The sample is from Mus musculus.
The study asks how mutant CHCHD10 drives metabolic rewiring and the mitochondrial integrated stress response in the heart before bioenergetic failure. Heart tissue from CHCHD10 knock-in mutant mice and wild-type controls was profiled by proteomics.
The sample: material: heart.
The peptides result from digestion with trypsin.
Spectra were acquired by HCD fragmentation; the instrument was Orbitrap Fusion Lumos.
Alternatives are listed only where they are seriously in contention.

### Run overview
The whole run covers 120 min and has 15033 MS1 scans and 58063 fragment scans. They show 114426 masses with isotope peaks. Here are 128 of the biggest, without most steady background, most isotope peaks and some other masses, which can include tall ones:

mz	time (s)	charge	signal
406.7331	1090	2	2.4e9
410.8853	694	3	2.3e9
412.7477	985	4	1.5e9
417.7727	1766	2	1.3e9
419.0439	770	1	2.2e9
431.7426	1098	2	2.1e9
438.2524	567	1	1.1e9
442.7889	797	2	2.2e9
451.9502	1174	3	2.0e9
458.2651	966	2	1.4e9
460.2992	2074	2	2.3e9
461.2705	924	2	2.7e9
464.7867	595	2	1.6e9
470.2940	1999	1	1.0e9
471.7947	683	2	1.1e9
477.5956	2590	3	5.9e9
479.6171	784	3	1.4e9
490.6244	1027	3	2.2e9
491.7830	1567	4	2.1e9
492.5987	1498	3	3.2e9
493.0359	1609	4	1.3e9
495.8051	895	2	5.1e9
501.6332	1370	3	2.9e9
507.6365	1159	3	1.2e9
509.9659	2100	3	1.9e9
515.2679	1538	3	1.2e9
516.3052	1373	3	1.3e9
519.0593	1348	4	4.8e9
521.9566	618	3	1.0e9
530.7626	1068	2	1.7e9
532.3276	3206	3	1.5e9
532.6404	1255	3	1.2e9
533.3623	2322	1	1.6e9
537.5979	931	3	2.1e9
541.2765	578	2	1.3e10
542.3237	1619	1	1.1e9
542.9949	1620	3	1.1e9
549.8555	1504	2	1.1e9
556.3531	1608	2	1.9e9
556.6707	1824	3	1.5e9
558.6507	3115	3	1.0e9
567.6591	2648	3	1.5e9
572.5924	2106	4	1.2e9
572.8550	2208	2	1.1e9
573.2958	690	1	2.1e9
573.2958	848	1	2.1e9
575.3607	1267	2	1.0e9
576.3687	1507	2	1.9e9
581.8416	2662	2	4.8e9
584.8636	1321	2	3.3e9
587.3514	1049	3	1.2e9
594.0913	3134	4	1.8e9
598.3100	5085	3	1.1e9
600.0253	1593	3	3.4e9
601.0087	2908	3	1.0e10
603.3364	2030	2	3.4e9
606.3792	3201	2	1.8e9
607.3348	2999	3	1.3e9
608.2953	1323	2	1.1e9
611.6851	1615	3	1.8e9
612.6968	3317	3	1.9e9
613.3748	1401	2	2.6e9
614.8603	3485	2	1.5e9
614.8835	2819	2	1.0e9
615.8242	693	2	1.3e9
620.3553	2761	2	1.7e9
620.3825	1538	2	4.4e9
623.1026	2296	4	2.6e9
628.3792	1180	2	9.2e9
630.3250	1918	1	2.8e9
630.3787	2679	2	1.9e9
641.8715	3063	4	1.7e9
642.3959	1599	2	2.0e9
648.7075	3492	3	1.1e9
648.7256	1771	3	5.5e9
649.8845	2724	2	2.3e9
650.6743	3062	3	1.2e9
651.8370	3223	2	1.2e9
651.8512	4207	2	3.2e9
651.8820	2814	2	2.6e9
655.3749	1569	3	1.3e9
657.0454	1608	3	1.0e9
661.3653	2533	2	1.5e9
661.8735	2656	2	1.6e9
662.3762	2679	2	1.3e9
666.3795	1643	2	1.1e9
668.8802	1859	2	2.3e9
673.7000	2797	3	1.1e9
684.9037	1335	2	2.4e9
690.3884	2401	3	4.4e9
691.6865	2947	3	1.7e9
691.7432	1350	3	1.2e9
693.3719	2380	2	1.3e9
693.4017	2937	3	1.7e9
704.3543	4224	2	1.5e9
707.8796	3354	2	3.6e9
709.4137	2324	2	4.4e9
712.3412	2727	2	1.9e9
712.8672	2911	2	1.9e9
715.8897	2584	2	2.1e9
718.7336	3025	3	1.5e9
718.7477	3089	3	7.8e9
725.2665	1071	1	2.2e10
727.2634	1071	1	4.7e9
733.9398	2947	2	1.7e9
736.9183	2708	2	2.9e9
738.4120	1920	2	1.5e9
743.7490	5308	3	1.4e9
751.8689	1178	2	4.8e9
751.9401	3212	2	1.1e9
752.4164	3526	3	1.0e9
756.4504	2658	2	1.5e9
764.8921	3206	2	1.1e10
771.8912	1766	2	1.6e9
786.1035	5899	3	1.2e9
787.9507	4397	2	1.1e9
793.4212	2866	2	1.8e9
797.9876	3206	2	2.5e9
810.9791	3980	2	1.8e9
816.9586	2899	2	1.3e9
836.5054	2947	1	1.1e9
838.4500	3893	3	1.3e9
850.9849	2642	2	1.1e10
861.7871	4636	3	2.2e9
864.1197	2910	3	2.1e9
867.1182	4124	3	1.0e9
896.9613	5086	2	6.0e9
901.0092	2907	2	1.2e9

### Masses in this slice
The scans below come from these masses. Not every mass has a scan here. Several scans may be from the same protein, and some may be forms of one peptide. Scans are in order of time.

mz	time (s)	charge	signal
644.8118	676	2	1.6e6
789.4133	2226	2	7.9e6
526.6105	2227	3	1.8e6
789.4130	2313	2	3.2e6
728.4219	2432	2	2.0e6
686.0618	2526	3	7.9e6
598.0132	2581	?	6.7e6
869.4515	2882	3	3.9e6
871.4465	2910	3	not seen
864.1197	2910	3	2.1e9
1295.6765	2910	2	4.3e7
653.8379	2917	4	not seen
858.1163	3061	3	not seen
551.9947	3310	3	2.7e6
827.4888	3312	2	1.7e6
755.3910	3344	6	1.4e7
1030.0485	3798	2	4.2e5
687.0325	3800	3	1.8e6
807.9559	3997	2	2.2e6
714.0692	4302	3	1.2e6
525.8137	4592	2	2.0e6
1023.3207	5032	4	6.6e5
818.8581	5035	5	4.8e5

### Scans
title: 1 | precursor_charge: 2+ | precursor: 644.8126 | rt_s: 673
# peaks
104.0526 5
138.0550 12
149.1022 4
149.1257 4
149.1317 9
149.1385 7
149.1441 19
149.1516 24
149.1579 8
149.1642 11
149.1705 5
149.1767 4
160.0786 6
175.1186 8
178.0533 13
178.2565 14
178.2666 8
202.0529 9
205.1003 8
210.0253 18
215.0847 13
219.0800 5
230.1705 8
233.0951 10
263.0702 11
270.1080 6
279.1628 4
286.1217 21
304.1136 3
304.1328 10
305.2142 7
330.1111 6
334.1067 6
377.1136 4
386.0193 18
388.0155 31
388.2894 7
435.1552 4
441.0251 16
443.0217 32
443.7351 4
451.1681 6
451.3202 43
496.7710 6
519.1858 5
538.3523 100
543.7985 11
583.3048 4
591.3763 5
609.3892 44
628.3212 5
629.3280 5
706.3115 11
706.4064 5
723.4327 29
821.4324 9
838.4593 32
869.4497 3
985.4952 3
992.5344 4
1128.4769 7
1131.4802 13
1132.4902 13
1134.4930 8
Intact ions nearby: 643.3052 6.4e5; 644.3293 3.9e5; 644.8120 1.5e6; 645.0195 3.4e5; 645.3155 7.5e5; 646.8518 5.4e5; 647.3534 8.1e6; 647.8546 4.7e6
Rank 1: MTAM(ox)DNASK(tmtpro), 0.99
Ion assignments: 538.3523 -> y2+; 609.3892 -> y3+; 451.3202 -> y1+; 838.4593 -> y5+; 723.4327 -> y4+; 286.1217 -> b3-H2O+; 215.0847 -> b2-H2O+; 263.0702 -> M(ox)D internal; 304.1328 -> b3+; 233.0951 -> b2+; 821.4324 -> y5-NH3+; 205.1003 -> a2+; 305.2142 -> whole tag; 334.1067 -> AM(ox)D internal; 451.1681 -> b4+; 591.3763 -> y3-H2O+; 104.0526 -> imm(M); 219.0800 -> AM(ox) internal; 706.4064 -> y4-NH3+; 992.5344 -> y7-CH4SO+; 377.1136 -> M(ox)DN internal; 435.1552 -> TAM(ox)D internal; 985.4952 -> y6+

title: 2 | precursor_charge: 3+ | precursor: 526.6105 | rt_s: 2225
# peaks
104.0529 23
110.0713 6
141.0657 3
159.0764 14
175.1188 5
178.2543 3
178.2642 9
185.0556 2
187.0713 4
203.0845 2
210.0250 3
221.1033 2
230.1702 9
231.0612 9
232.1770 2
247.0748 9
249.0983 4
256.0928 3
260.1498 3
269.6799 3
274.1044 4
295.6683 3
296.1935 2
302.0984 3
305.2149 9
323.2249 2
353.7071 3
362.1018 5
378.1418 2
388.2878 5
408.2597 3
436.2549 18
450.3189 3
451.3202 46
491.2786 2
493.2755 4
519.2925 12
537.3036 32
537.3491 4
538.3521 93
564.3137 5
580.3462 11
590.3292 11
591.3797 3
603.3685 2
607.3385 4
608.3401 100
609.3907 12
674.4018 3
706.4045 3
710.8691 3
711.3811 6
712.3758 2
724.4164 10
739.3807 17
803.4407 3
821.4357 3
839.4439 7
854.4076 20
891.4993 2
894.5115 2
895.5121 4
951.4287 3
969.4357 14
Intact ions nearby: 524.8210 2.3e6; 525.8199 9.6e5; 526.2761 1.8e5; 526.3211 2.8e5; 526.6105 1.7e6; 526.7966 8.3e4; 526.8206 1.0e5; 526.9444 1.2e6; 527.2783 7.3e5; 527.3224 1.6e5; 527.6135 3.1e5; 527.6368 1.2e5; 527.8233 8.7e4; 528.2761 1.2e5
Relative to scan 1, the neutral mass is about 289.20 Da heavier. Recurring here: that scan's y1+, y2+ and y3+.
Rank 1: (tmtpro)-MTAMDN(deam)ASK(tmtpro), 0.99
Ion assignments: 608.3401 -> b3+; 538.3521 -> y2+; 451.3202 -> y1+; 537.3036 -> b2+; 104.0529 -> imm(M); 854.4076 -> b5+; 436.2549 -> b1+; 739.3807 -> b4+; 969.4357 -> b6+; 159.0764 -> AS internal; 519.2925 -> b2-H2O+; 609.3907 -> y3+; 590.3292 -> b3-H2O+; 580.3462 -> a3+; 724.4164 -> y4+; 231.0612 -> DN(deam) internal; 247.0748 -> MD internal; 305.2149 -> whole tag; 839.4439 -> y5+; 711.3811 -> a4+; 362.1018 -> MDN(deam) internal; 187.0713 -> N(deam)A internal; 274.1044 -> N(deam)AS internal; 706.4045 -> y4-H2O+; 821.4357 -> y5-H2O+; 408.2597 -> a1+; 591.3797 -> y3-H2O+; 302.0984 -> DN(deam)A internal; 256.0928 -> N(deam)AS-H2O internal; 269.6799 -> y2++; 353.7071 -> y4-H2O++; 141.0657 -> AS-H2O internal; 951.4287 -> b6-H2O+; 203.0845 -> AM internal; 296.1935 -> y3-H2O++

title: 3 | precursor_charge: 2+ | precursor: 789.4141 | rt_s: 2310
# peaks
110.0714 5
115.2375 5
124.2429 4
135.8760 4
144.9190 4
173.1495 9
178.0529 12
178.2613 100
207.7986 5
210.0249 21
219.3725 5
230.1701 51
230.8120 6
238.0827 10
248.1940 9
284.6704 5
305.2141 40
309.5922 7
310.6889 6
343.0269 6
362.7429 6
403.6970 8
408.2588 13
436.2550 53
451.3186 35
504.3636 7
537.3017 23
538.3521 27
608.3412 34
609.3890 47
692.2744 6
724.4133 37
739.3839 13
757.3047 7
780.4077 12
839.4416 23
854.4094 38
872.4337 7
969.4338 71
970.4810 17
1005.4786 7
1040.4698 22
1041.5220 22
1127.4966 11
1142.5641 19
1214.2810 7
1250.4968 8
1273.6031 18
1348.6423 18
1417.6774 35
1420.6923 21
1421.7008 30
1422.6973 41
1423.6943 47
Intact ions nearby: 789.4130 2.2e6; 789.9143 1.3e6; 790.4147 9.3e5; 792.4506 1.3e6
Same neutral mass as scan 2, in a different charge state. Recurring here: scan 2's b4+, b5+, b6+, y1+, y2+, y3+, y4+ and y5+.
Rank 1: (tmtpro)-MTAMDN(deam)ASK(tmtpro), 0.99
Ion assignments: 969.4338 -> b6+; 436.2550 -> b1+; 609.3890 -> y3+; 305.2141 -> whole tag; 854.4094 -> b5+; 724.4133 -> y4+; 451.3186 -> y1+; 608.3412 -> b3+; 538.3521 -> y2+; 839.4416 -> y5+; 537.3017 -> b2+; 1040.4698 -> b7+; 1041.5220 -> y7+; 1142.5641 -> y8+; 970.4810 -> y6+; 408.2588 -> a1+; 739.3839 -> b4+; 780.4077 -> parent-H2O++; 1127.4966 -> b8+

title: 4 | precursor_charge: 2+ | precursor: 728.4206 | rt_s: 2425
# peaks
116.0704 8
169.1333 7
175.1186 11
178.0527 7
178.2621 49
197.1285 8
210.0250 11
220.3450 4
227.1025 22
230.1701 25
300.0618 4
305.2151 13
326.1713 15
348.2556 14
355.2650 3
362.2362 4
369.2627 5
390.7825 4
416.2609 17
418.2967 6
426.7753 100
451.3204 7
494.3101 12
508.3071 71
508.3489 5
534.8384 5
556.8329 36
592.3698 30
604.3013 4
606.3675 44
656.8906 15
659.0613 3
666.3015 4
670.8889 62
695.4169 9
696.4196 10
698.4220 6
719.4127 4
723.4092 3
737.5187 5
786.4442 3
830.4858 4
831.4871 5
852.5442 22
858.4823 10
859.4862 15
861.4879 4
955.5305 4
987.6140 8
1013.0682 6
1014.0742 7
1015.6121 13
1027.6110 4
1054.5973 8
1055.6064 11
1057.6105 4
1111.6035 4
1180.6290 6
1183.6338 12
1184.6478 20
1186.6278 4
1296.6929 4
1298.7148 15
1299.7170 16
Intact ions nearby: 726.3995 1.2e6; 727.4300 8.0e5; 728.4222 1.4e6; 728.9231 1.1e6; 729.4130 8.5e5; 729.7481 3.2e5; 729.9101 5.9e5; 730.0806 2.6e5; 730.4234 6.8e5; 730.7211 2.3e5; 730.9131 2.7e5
Rank 1: (tmtpro)-K(tmtpro)DYPVEP, 0.95
Ion assignments: 670.8889 -> b6++; 606.3675 -> b5++; 556.8329 -> b4++; 227.1025 -> y2-H2O+; 852.5442 -> b2+; 326.1713 -> y3-H2O+; 1015.6121 -> b3+; 305.2151 -> whole tag; 116.0704 -> y1+; 987.6140 -> a3+; 737.5187 -> b1+; 719.4127 -> parent-H2O++; 604.3013 -> y5+

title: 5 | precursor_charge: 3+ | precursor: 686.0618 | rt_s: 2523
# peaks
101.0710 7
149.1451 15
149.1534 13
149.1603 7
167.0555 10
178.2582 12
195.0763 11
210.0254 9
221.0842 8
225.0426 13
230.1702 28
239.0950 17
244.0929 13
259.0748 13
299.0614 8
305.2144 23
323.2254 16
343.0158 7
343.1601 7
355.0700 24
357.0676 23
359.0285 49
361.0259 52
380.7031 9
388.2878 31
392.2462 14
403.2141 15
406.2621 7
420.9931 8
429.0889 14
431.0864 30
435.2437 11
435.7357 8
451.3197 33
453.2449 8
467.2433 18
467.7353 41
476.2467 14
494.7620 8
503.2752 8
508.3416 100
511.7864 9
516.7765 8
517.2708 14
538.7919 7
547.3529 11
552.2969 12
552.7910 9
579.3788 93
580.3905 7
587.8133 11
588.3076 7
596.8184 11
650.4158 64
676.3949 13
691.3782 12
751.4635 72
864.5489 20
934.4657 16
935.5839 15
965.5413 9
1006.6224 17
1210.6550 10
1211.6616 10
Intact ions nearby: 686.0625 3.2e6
Rank 1: QM(ox)K(tmtpro)NEVAALTAAGK(tmtpro), 0.99
Ion assignments: 508.3416 -> y2+; 579.3788 -> y3+; 751.4635 -> y5+; 650.4158 -> y4+; 467.7353 -> b5-NH3++; 451.3197 -> y1+; 305.2144 -> whole tag; 864.5489 -> y6+; 467.2433 -> b5-H2O++; 1006.6224 -> y8+; 934.4657 -> b5-NH3+; 403.2141 -> b4-NH3++; 935.5839 -> y7+; 517.2708 -> b6-NH3++; 476.2467 -> b5++; 244.0929 -> NE internal; 259.0748 -> b2-NH3+; 676.3949 -> K(tmtpro)NE internal; 552.2969 -> b7-H2O++; 691.3782 -> b3-NH3+; 596.8184 -> b8++; 547.3529 -> K(tmtpro)N internal; 587.8133 -> b8-H2O++; 552.7910 -> b7-NH3++; 516.7765 -> b6-H2O++; 588.3076 -> b8-NH3++; 101.0710 -> a1+; 343.1601 -> NEV internal

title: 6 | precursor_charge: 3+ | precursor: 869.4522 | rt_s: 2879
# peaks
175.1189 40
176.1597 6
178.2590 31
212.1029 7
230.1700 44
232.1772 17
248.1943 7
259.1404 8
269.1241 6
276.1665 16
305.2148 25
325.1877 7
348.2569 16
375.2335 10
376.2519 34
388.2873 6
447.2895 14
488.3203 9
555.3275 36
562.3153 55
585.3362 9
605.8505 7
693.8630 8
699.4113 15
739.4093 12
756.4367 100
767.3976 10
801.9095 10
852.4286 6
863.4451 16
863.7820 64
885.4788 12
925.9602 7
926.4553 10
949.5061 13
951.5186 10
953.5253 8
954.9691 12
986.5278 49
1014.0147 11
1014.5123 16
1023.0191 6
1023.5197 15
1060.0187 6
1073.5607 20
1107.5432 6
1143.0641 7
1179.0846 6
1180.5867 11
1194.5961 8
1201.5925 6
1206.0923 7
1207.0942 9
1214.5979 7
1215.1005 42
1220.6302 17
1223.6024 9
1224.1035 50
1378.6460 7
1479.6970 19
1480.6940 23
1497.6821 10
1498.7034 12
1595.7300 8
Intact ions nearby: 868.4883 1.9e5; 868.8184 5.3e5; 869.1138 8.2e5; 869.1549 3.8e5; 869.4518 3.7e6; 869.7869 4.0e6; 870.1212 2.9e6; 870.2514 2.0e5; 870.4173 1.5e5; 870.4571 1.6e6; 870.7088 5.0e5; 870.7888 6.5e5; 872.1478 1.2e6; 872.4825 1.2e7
Rank 1: no confident match

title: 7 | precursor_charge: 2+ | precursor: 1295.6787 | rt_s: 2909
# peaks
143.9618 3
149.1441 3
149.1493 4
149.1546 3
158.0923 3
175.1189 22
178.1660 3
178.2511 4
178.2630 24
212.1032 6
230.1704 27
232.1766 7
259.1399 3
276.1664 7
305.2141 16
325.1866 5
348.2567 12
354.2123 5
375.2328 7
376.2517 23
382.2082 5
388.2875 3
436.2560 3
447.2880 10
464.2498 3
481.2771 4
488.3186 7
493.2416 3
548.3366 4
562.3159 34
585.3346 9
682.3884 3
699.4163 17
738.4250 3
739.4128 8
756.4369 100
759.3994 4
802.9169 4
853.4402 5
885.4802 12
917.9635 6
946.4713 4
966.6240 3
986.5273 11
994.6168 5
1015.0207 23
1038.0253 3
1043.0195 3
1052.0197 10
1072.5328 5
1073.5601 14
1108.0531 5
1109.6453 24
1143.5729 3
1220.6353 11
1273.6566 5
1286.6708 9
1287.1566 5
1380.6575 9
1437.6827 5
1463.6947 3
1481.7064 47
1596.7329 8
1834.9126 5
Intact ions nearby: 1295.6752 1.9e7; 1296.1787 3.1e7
Rank 1: (tmtpro)-AADK(tmtpro)DTC(cam)FSTEGPNLVTR, 0.99
Ion assignments: 756.4369 -> y7+; 1481.7064 -> y13+; 562.3159 -> b3+; 1109.6453 -> b5+; 376.2517 -> b1+; 1015.0207 -> y15++; 175.1189 -> y1+; 699.4163 -> y6+; 305.2141 -> whole tag; 1073.5601 -> y10+; 348.2567 -> a1+; 885.4802 -> y8+; 1220.6353 -> y11+; 986.5273 -> y9+; 1052.0197 -> b14++; 447.2880 -> b2+; 1380.6575 -> y12+; 1286.6708 -> parent-H2O++; 585.3346 -> y5-NH3+; 1596.7329 -> y14+; 739.4128 -> y7-NH3+; 488.3186 -> y4+; 276.1664 -> y2+; 375.2328 -> y3+; 212.1032 -> PN internal; 917.9635 -> b11++; 1072.5328 -> y16++; 1287.1566 -> parent-NH3++; 1108.0531 -> y17++; 994.6168 -> b4+; 853.4402 -> b10++; 1834.9126 -> b11+; 325.1866 -> PNL internal; 382.2082 -> GPNL internal; 802.9169 -> b9++; 946.4713 -> b12++; 548.3366 -> DK(tmtpro) internal; 738.4250 -> y7-H2O+; 1463.6947 -> y13-H2O+; 259.1399 -> y2-NH3+; 682.3884 -> y6-NH3+; 966.6240 -> a4+; 158.0923 -> y1-NH3+; 1043.0195 -> b14-H2O++

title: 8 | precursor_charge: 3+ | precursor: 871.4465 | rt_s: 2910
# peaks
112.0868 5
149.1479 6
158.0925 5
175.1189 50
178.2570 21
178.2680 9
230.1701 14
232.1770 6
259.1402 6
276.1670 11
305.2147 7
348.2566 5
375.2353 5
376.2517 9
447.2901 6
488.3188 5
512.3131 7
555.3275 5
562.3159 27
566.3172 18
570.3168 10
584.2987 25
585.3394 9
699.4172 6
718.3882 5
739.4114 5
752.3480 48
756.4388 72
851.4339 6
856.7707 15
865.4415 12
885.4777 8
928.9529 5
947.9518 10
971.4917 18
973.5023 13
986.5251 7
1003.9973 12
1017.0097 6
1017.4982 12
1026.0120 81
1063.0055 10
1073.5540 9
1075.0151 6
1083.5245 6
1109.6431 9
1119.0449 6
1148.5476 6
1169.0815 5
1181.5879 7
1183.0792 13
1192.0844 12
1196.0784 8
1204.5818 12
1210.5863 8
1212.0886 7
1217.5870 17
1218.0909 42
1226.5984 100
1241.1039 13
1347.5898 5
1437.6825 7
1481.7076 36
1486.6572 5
Relative to scan 7, this peptide measures about 21.97 Da heavier. The peaks in common include scan 7's y3+, y4+, y6+, y7+, y8+, y9+, y10+ and y13+. Moved by the same mass, divided by the ion's charge: that scan's b11++ to 928.9529, b14++ to 1063.0055, y15++ to 1026.0120, y16++ to 1083.5245, y17++ to 1119.0449.
Rank 1: (tmtpro)-AADK(tmtpro)DTC(cam)FSTEGPNLVTR, carrying a sodium ion in place of a proton (+21.982 Da) at an undetermined site, 0.90
Ion assignments: 1026.0120 -> y15++; 756.4388 -> y7+; 175.1189 -> y1+; 1481.7076 -> y13+; 562.3159 -> b3+; 566.3172 -> b5++; 865.4415 -> parent-H2O+++; 1017.4982 -> y15-NH3++; 276.1670 -> y2+; 570.3168 -> K(tmtpro)D(na) internal; 1063.0055 -> b14++; 585.3394 -> y5-NH3+; 376.2517 -> b1+; 1073.5540 -> y10+; 885.4777 -> y8+; 305.2147 -> whole tag; 986.5251 -> y9+; 259.1402 -> y2-NH3+; 1119.0449 -> y17++; 1083.5245 -> y16++; 1075.0151 -> y16-NH3++; 699.4172 -> y6+; 1017.0097 -> y15-H2O++; 447.2901 -> b2+; 1169.0815 -> b16++; 348.2566 -> a1+; 928.9529 -> b11++; 158.0925 -> y1-NH3+; 112.0868 -> imm(R-NH3); 375.2353 -> y3+; 739.4114 -> y7-NH3+; 488.3188 -> y4+

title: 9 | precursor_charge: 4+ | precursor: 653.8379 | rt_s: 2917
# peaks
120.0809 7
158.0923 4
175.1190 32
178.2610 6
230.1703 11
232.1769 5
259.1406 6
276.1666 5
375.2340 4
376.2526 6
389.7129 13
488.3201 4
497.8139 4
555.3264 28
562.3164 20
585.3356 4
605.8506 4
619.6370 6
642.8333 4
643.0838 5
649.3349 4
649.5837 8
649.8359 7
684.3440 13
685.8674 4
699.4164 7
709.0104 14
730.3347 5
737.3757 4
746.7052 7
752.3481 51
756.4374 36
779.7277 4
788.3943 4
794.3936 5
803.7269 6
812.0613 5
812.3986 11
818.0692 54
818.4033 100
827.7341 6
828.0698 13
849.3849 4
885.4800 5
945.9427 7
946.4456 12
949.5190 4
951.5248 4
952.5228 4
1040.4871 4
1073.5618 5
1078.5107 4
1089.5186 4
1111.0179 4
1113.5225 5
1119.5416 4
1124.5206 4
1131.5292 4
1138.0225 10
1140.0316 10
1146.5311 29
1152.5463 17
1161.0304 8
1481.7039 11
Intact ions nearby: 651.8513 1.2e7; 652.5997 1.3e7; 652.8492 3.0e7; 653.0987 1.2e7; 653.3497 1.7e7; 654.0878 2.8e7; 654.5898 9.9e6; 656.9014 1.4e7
The same neutral mass and time as scan 8, whose y2+, y3+, y4+, y6+, y7+, y8+, y10+ and y13+ are here too. So it is probably the same peptide, although on its own this scan gives no match.
Rank 1: no confident match

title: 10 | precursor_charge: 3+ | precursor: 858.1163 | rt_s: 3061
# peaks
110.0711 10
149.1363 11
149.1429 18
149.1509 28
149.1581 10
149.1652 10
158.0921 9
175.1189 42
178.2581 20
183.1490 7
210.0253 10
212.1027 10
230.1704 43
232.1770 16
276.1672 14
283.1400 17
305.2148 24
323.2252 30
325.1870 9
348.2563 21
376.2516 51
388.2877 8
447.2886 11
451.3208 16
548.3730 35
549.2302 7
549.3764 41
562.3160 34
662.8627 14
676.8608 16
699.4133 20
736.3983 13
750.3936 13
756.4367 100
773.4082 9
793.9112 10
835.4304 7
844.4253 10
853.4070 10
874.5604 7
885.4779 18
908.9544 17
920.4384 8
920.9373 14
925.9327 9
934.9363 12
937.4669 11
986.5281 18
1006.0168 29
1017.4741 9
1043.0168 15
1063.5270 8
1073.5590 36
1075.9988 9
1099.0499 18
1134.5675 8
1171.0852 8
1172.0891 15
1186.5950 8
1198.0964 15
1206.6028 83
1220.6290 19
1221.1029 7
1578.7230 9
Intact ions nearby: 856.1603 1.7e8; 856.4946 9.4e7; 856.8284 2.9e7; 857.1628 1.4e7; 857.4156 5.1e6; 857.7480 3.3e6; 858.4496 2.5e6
Compared with scan 7, the neutral mass is about 18.02 Da lighter. The peaks in common include scan 7's y1+, y2+, y6+, y7+, y8+, y9+, y10+ and y11+. Shifted by that mass, divided by the ion's charge: scan 7's b9++ to 793.9112, b11++ to 908.9544, b12++ to 937.4669, b14++ to 1043.0168, y14+ to 1578.7230.
Rank 1: (tmtpro)-AADK(tmtpro)D(-h2o)TC(cam)FSTEGPNLVTR, 0.60; (tmtpro)-AADK(tmtpro)DT(-h2o)C(cam)FSTEGPNLVTR, 0.30
Too few site-determining ions to place the modification firmly.
Ion assignments (best match): 756.4367 -> y7+; 376.2516 -> b1+; 175.1189 -> y1+; 1073.5590 -> y10+; 562.3160 -> b3+; 1006.0168 -> y15++; 305.2148 -> whole tag; 348.2563 -> a1+; 699.4133 -> y6+; 1220.6290 -> y11+; 1099.0499 -> y17++; 885.4779 -> y8+; 986.5281 -> y9+; 908.9544 -> b11++; 676.8608 -> b7++; 1043.0168 -> b14++; 276.1672 -> y2+; 750.3936 -> b8++; 937.4669 -> b12++; 447.2886 -> b2+; 212.1027 -> PN internal; 793.9112 -> b9++; 1578.7230 -> y14+; 325.1870 -> PNL internal; 158.0921 -> y1-NH3+; 1063.5270 -> y16++; 835.4304 -> b10-H2O++

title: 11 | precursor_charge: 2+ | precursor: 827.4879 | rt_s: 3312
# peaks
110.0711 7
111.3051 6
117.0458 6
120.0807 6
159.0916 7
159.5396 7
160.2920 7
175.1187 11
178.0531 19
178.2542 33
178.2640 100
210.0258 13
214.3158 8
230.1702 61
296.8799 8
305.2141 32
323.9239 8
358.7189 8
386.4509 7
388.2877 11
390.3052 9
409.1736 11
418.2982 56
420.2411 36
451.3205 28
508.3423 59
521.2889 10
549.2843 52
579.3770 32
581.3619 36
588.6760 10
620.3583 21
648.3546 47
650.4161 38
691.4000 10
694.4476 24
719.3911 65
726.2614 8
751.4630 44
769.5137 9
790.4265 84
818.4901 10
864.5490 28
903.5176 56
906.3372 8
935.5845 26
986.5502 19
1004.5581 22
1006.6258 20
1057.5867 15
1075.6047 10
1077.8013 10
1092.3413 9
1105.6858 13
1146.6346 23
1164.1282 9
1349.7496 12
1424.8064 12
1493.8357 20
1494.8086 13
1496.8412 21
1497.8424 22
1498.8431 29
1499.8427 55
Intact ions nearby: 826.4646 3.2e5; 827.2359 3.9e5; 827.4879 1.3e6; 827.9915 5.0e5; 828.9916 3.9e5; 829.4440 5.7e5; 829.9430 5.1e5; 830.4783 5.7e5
Against scan 5, this peptide measures about 402.20 Da lighter. Shared peaks include that scan's y1+, y2+, y3+, y4+, y5+, y6+, y7+ and y8+.
Rank 1: (tmtpro)-N(deam)EVAALTAAGK(tmtpro), 0.99
Ion assignments: 790.4265 -> b5+; 719.3911 -> b4+; 508.3423 -> y2+; 903.5176 -> b6+; 549.2843 -> b2+; 648.3546 -> b3+; 751.4630 -> y5+; 650.4161 -> y4+; 420.2411 -> b1+; 305.2141 -> whole tag; 579.3770 -> y3+; 864.5490 -> y6+; 451.3205 -> y1+; 935.5845 -> y7+; 1146.6346 -> b9+; 1004.5581 -> b7+; 620.3583 -> a3+; 1006.6258 -> y8+; 986.5502 -> b7-H2O+; 1057.5867 -> b8-H2O+; 1105.6858 -> y9+; 691.4000 -> a4+; 818.4901 -> parent-H2O++; 1075.6047 -> b8+; 521.2889 -> a2+

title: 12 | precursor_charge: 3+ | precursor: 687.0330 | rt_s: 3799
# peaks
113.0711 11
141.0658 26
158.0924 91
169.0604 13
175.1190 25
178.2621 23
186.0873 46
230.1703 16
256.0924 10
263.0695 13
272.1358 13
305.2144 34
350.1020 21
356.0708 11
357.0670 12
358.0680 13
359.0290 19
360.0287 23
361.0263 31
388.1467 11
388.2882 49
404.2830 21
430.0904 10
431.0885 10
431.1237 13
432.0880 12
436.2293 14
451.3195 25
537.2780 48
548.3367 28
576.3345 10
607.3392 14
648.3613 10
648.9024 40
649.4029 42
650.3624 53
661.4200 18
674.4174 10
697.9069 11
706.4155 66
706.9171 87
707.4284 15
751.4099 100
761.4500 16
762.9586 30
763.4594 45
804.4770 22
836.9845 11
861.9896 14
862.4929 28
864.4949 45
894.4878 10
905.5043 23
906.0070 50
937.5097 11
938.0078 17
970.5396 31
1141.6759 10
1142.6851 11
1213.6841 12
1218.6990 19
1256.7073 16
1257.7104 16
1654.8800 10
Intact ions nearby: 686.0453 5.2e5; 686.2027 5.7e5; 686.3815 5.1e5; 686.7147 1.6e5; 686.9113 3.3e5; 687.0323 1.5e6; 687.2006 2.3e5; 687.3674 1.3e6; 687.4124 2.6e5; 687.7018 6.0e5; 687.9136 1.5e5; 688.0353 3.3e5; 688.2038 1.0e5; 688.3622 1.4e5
Rank 1: NASDM(ox)IDK(tmtpro)LTLTFNR, 0.99
Ion assignments: 751.4099 -> y6+; 158.0924 -> a2+; 706.9171 -> y9++ M+1; 706.4155 -> y9++; 650.3624 -> y5+; 537.2780 -> y4+; 186.0873 -> b2+; 763.4594 -> y10++ M+1; 864.4949 -> y7+; 649.4029 -> y8++ M+1; 648.9024 -> y8++; 305.2144 -> whole tag; 762.9586 -> y10++; 175.1190 -> y1+; 905.5043 -> y13-CH4SO++; 350.1020 -> SDM(ox) internal; 661.4200 -> IDK(tmtpro) internal; 938.0078 -> y13++ M+1; 436.2293 -> y3+; 169.0604 -> b2-NH3+; 272.1358 -> y2-NH3+; 937.5097 -> y13++; 697.9069 -> y9-NH3++; 388.1467 -> b4+; 256.0924 -> b3-NH3+

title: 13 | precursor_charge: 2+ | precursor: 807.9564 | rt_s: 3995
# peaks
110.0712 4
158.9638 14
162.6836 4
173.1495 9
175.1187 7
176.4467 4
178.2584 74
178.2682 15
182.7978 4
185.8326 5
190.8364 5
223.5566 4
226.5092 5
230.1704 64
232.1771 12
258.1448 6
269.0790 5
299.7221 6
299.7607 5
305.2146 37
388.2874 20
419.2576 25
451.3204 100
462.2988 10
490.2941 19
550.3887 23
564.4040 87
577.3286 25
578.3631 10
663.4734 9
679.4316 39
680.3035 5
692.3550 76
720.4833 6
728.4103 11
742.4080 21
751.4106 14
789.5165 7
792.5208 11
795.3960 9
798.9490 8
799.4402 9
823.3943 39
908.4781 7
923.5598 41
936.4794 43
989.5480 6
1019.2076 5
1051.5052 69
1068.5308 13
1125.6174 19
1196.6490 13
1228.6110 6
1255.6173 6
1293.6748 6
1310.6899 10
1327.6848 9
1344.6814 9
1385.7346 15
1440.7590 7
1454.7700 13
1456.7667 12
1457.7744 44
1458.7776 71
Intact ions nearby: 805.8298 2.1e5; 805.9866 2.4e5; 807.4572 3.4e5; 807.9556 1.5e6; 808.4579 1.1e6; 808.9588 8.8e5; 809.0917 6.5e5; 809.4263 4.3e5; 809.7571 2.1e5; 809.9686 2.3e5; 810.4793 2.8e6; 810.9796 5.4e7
Rank 1: (tmtpro)-NASDMIDK(tmtpro)L, 0.99
Ion assignments: 564.4040 -> y2+; 692.3550 -> b4+; 1051.5052 -> b7+; 936.4794 -> b6+; 923.5598 -> y5+; 679.4316 -> y3+; 823.3943 -> b5+; 305.2146 -> whole tag; 419.2576 -> b1+; 577.3286 -> b3+; 742.4080 -> b8++; 490.2941 -> b2+; 1125.6174 -> y7+; 1196.6490 -> y8+; 792.5208 -> y4+; 462.2988 -> a2+; 799.4402 -> parent-NH3++; 795.3960 -> a5+; 798.9490 -> parent-H2O++; 908.4781 -> a6+

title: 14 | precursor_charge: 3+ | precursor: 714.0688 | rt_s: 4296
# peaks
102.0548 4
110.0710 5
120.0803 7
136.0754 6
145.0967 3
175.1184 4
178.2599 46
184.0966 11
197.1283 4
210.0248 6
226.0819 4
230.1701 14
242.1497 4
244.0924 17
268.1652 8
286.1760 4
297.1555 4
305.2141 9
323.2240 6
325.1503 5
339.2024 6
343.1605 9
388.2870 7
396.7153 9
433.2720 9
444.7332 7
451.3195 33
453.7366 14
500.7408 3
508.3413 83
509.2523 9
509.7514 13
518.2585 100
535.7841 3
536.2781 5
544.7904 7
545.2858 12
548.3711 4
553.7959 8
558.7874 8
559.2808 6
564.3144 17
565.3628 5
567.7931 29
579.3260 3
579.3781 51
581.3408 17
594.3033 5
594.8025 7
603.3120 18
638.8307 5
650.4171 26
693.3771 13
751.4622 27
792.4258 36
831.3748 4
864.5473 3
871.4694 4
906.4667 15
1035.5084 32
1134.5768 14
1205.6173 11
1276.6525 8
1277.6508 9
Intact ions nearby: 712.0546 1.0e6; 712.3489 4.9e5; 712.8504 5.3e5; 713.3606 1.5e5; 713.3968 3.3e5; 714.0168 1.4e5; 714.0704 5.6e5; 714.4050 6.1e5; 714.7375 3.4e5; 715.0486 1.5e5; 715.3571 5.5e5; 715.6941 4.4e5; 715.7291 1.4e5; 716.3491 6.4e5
Relative to scan 5, this peptide measures about 84.02 Da heavier. Shared peaks include scan 5's y1+, y2+, y3+, y4+, y5+ and y6+. Shifted by that mass, divided by the ion's charge: scan 5's b5++ to 518.2585, b8++ to 638.8307.
Rank 1: (tmtpro)-QMK(succ)NEVAALTAAGK(tmtpro), 0.90
Ion assignments: 518.2585 -> b5++; 508.3413 -> y2+; 579.3781 -> y3+; 792.4258 -> b3+; 451.3195 -> y1+; 1035.5084 -> b5+; 567.7931 -> b6++; 751.4622 -> y5+; 650.4171 -> y4+; 603.3120 -> b7++; 564.3144 -> b2+; 244.0924 -> NE internal; 906.4667 -> b4+; 453.7366 -> b4++; 1134.5768 -> b6+; 1205.6173 -> b7+; 343.1605 -> K(succ)N internal; 396.7153 -> b3++; 509.2523 -> b5-H2O++; 1277.6508 -> b8+ M+1; 305.2141 -> whole tag; 433.2720 -> b1+; 268.1652 -> ALT-H2O internal; 558.7874 -> b6-H2O++; 1276.6525 -> b8+; 594.8025 -> b7-NH3++; 444.7332 -> b4-H2O++; 559.2808 -> b6-NH3++; 638.8307 -> b8++; 594.3033 -> b7-H2O++; 102.0548 -> imm(E); 226.0819 -> NE-H2O internal; 286.1760 -> ALT internal; 242.1497 -> VAA internal; 864.5473 -> y6+

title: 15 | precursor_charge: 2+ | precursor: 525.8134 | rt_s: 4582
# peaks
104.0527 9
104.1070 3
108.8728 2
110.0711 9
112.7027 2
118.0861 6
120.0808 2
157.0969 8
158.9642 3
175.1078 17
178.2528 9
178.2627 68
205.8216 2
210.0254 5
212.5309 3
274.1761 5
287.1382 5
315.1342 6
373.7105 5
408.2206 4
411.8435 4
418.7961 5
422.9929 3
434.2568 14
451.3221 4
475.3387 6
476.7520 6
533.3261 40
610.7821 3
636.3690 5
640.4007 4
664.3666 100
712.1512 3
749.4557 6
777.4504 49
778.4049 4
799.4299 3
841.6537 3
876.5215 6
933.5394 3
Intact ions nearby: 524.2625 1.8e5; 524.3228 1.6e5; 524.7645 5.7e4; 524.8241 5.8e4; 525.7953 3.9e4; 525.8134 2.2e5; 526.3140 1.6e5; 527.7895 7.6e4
Rank 1: (tmtpro)-EVMIVGV, 0.99
Ion assignments: 664.3666 -> b3+; 777.4504 -> b4+; 533.3261 -> b2+; 175.1078 -> y2+; 434.2568 -> b1+; 104.0527 -> imm(M); 157.0969 -> y2-H2O+; 118.0861 -> y1+; 749.4557 -> a4+; 876.5215 -> b5+; 274.1761 -> y3+; 636.3690 -> a3+; 933.5394 -> b6+

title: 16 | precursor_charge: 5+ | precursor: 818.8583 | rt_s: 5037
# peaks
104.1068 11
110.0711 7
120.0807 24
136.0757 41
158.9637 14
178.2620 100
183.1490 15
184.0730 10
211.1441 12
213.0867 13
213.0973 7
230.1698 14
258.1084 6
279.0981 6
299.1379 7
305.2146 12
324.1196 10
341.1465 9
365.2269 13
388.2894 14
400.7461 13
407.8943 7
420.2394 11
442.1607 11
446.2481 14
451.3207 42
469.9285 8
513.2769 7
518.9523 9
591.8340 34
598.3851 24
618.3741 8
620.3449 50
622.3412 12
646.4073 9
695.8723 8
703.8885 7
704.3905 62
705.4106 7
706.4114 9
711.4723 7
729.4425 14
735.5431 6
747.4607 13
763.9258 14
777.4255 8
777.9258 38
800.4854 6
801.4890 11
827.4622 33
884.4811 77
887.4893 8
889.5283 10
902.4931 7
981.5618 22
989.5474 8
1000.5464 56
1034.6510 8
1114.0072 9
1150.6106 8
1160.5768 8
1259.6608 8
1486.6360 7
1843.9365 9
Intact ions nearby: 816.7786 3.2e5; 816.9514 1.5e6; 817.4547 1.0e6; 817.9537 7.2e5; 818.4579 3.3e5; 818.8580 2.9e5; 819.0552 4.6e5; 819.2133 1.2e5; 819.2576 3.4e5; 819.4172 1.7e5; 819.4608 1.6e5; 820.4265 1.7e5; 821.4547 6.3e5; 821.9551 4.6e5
Rank 1: (tmtpro)-DSENK(tmtpro)GPAFVNPLIPENK(tmtpro)EEEELFK(tmtpro), 0.99
Ion assignments: 884.4811 -> b11++; 704.3905 -> b8++; 1000.5464 -> y11++; 620.3449 -> b6++; 451.3207 -> y1+; 777.9258 -> b9++; 591.8340 -> b5++; 827.4622 -> b10++; 598.3851 -> y2+; 120.0807 -> imm(F); 183.1490 -> PL-CO internal; 211.1441 -> PL internal; 305.2146 -> whole tag; 420.2394 -> b1+; 341.1465 -> PEN internal; 695.8723 -> b8-NH3++; 989.5474 -> b13++; 887.4893 -> y9++; 711.4723 -> y3+; 902.4931 -> PENK(tmtpro)E internal

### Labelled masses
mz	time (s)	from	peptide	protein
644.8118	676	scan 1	MTAM(ox)DNASK(tmtpro)	Atp5f1c
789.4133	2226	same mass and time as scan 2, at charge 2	(tmtpro)-MTAMDN(deam)ASK(tmtpro)	Atp5f1c
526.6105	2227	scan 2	(tmtpro)-MTAMDN(deam)ASK(tmtpro)	Atp5f1c
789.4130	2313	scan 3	(tmtpro)-MTAMDN(deam)ASK(tmtpro)	Atp5f1c
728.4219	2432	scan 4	(tmtpro)-K(tmtpro)DYPVEP	Acot9 (or a close relative)
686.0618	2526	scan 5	QM(ox)K(tmtpro)NEVAALTAAGK(tmtpro)	Atp5f1c
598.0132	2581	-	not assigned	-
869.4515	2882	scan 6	not assigned	-
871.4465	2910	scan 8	(tmtpro)-AADK(tmtpro)DTC(cam)FSTEGPNLVTR, carrying a sodium ion in place of a proton (+21.982 Da) at an undetermined site	Alb
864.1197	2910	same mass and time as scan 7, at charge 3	(tmtpro)-AADK(tmtpro)DTC(cam)FSTEGPNLVTR	Alb
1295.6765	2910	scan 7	(tmtpro)-AADK(tmtpro)DTC(cam)FSTEGPNLVTR	Alb
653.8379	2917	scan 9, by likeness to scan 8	(tmtpro)-AADK(tmtpro)DTC(cam)FSTEGPNLVTR plus a sodium ion in place of a proton (+21.982 Da), site not determined	Alb
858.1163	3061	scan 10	(tmtpro)-AADK(tmtpro)D(-h2o)TC(cam)FSTEGPNLVTR (site uncertain)	Alb
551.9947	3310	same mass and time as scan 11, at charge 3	(tmtpro)-N(deam)EVAALTAAGK(tmtpro)	Atp5f1c
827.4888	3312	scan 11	(tmtpro)-N(deam)EVAALTAAGK(tmtpro)	Atp5f1c
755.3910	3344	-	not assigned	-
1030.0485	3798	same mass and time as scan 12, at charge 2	NASDM(ox)IDK(tmtpro)LTLTFNR	Atp5f1c
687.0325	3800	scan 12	NASDM(ox)IDK(tmtpro)LTLTFNR	Atp5f1c
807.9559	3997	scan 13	(tmtpro)-NASDMIDK(tmtpro)L	Atp5f1c
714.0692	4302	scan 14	(tmtpro)-QMK(succ)NEVAALTAAGK(tmtpro)	Atp5f1c
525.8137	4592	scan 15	(tmtpro)-EVMIVGV	Atp5f1c
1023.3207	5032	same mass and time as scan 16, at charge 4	(tmtpro)-DSENK(tmtpro)GPAFVNPLIPENK(tmtpro)EEEELFK(tmtpro)	Acot9
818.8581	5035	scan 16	(tmtpro)-DSENK(tmtpro)GPAFVNPLIPENK(tmtpro)EEEELFK(tmtpro)	Acot9

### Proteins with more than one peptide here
- Scans 1, 2, 3, 5, 11, 12, 13, 14 and 15: 6 peptides of ATP synthase F(1) complex subunit gamma, mitochondrial (Atp5f1c, Q91VR2). These scans cover residues 113-133 and 254-277 of its 298 residues.
- Scans 4 and 16: 2 peptides of Acyl-coenzyme A thioesterase 9, mitochondrial (Acot9, Q9R0X4). These scans cover residues 207-231 and 433-439 of its 439 residues. 1 of the peptides could also come from a close relative.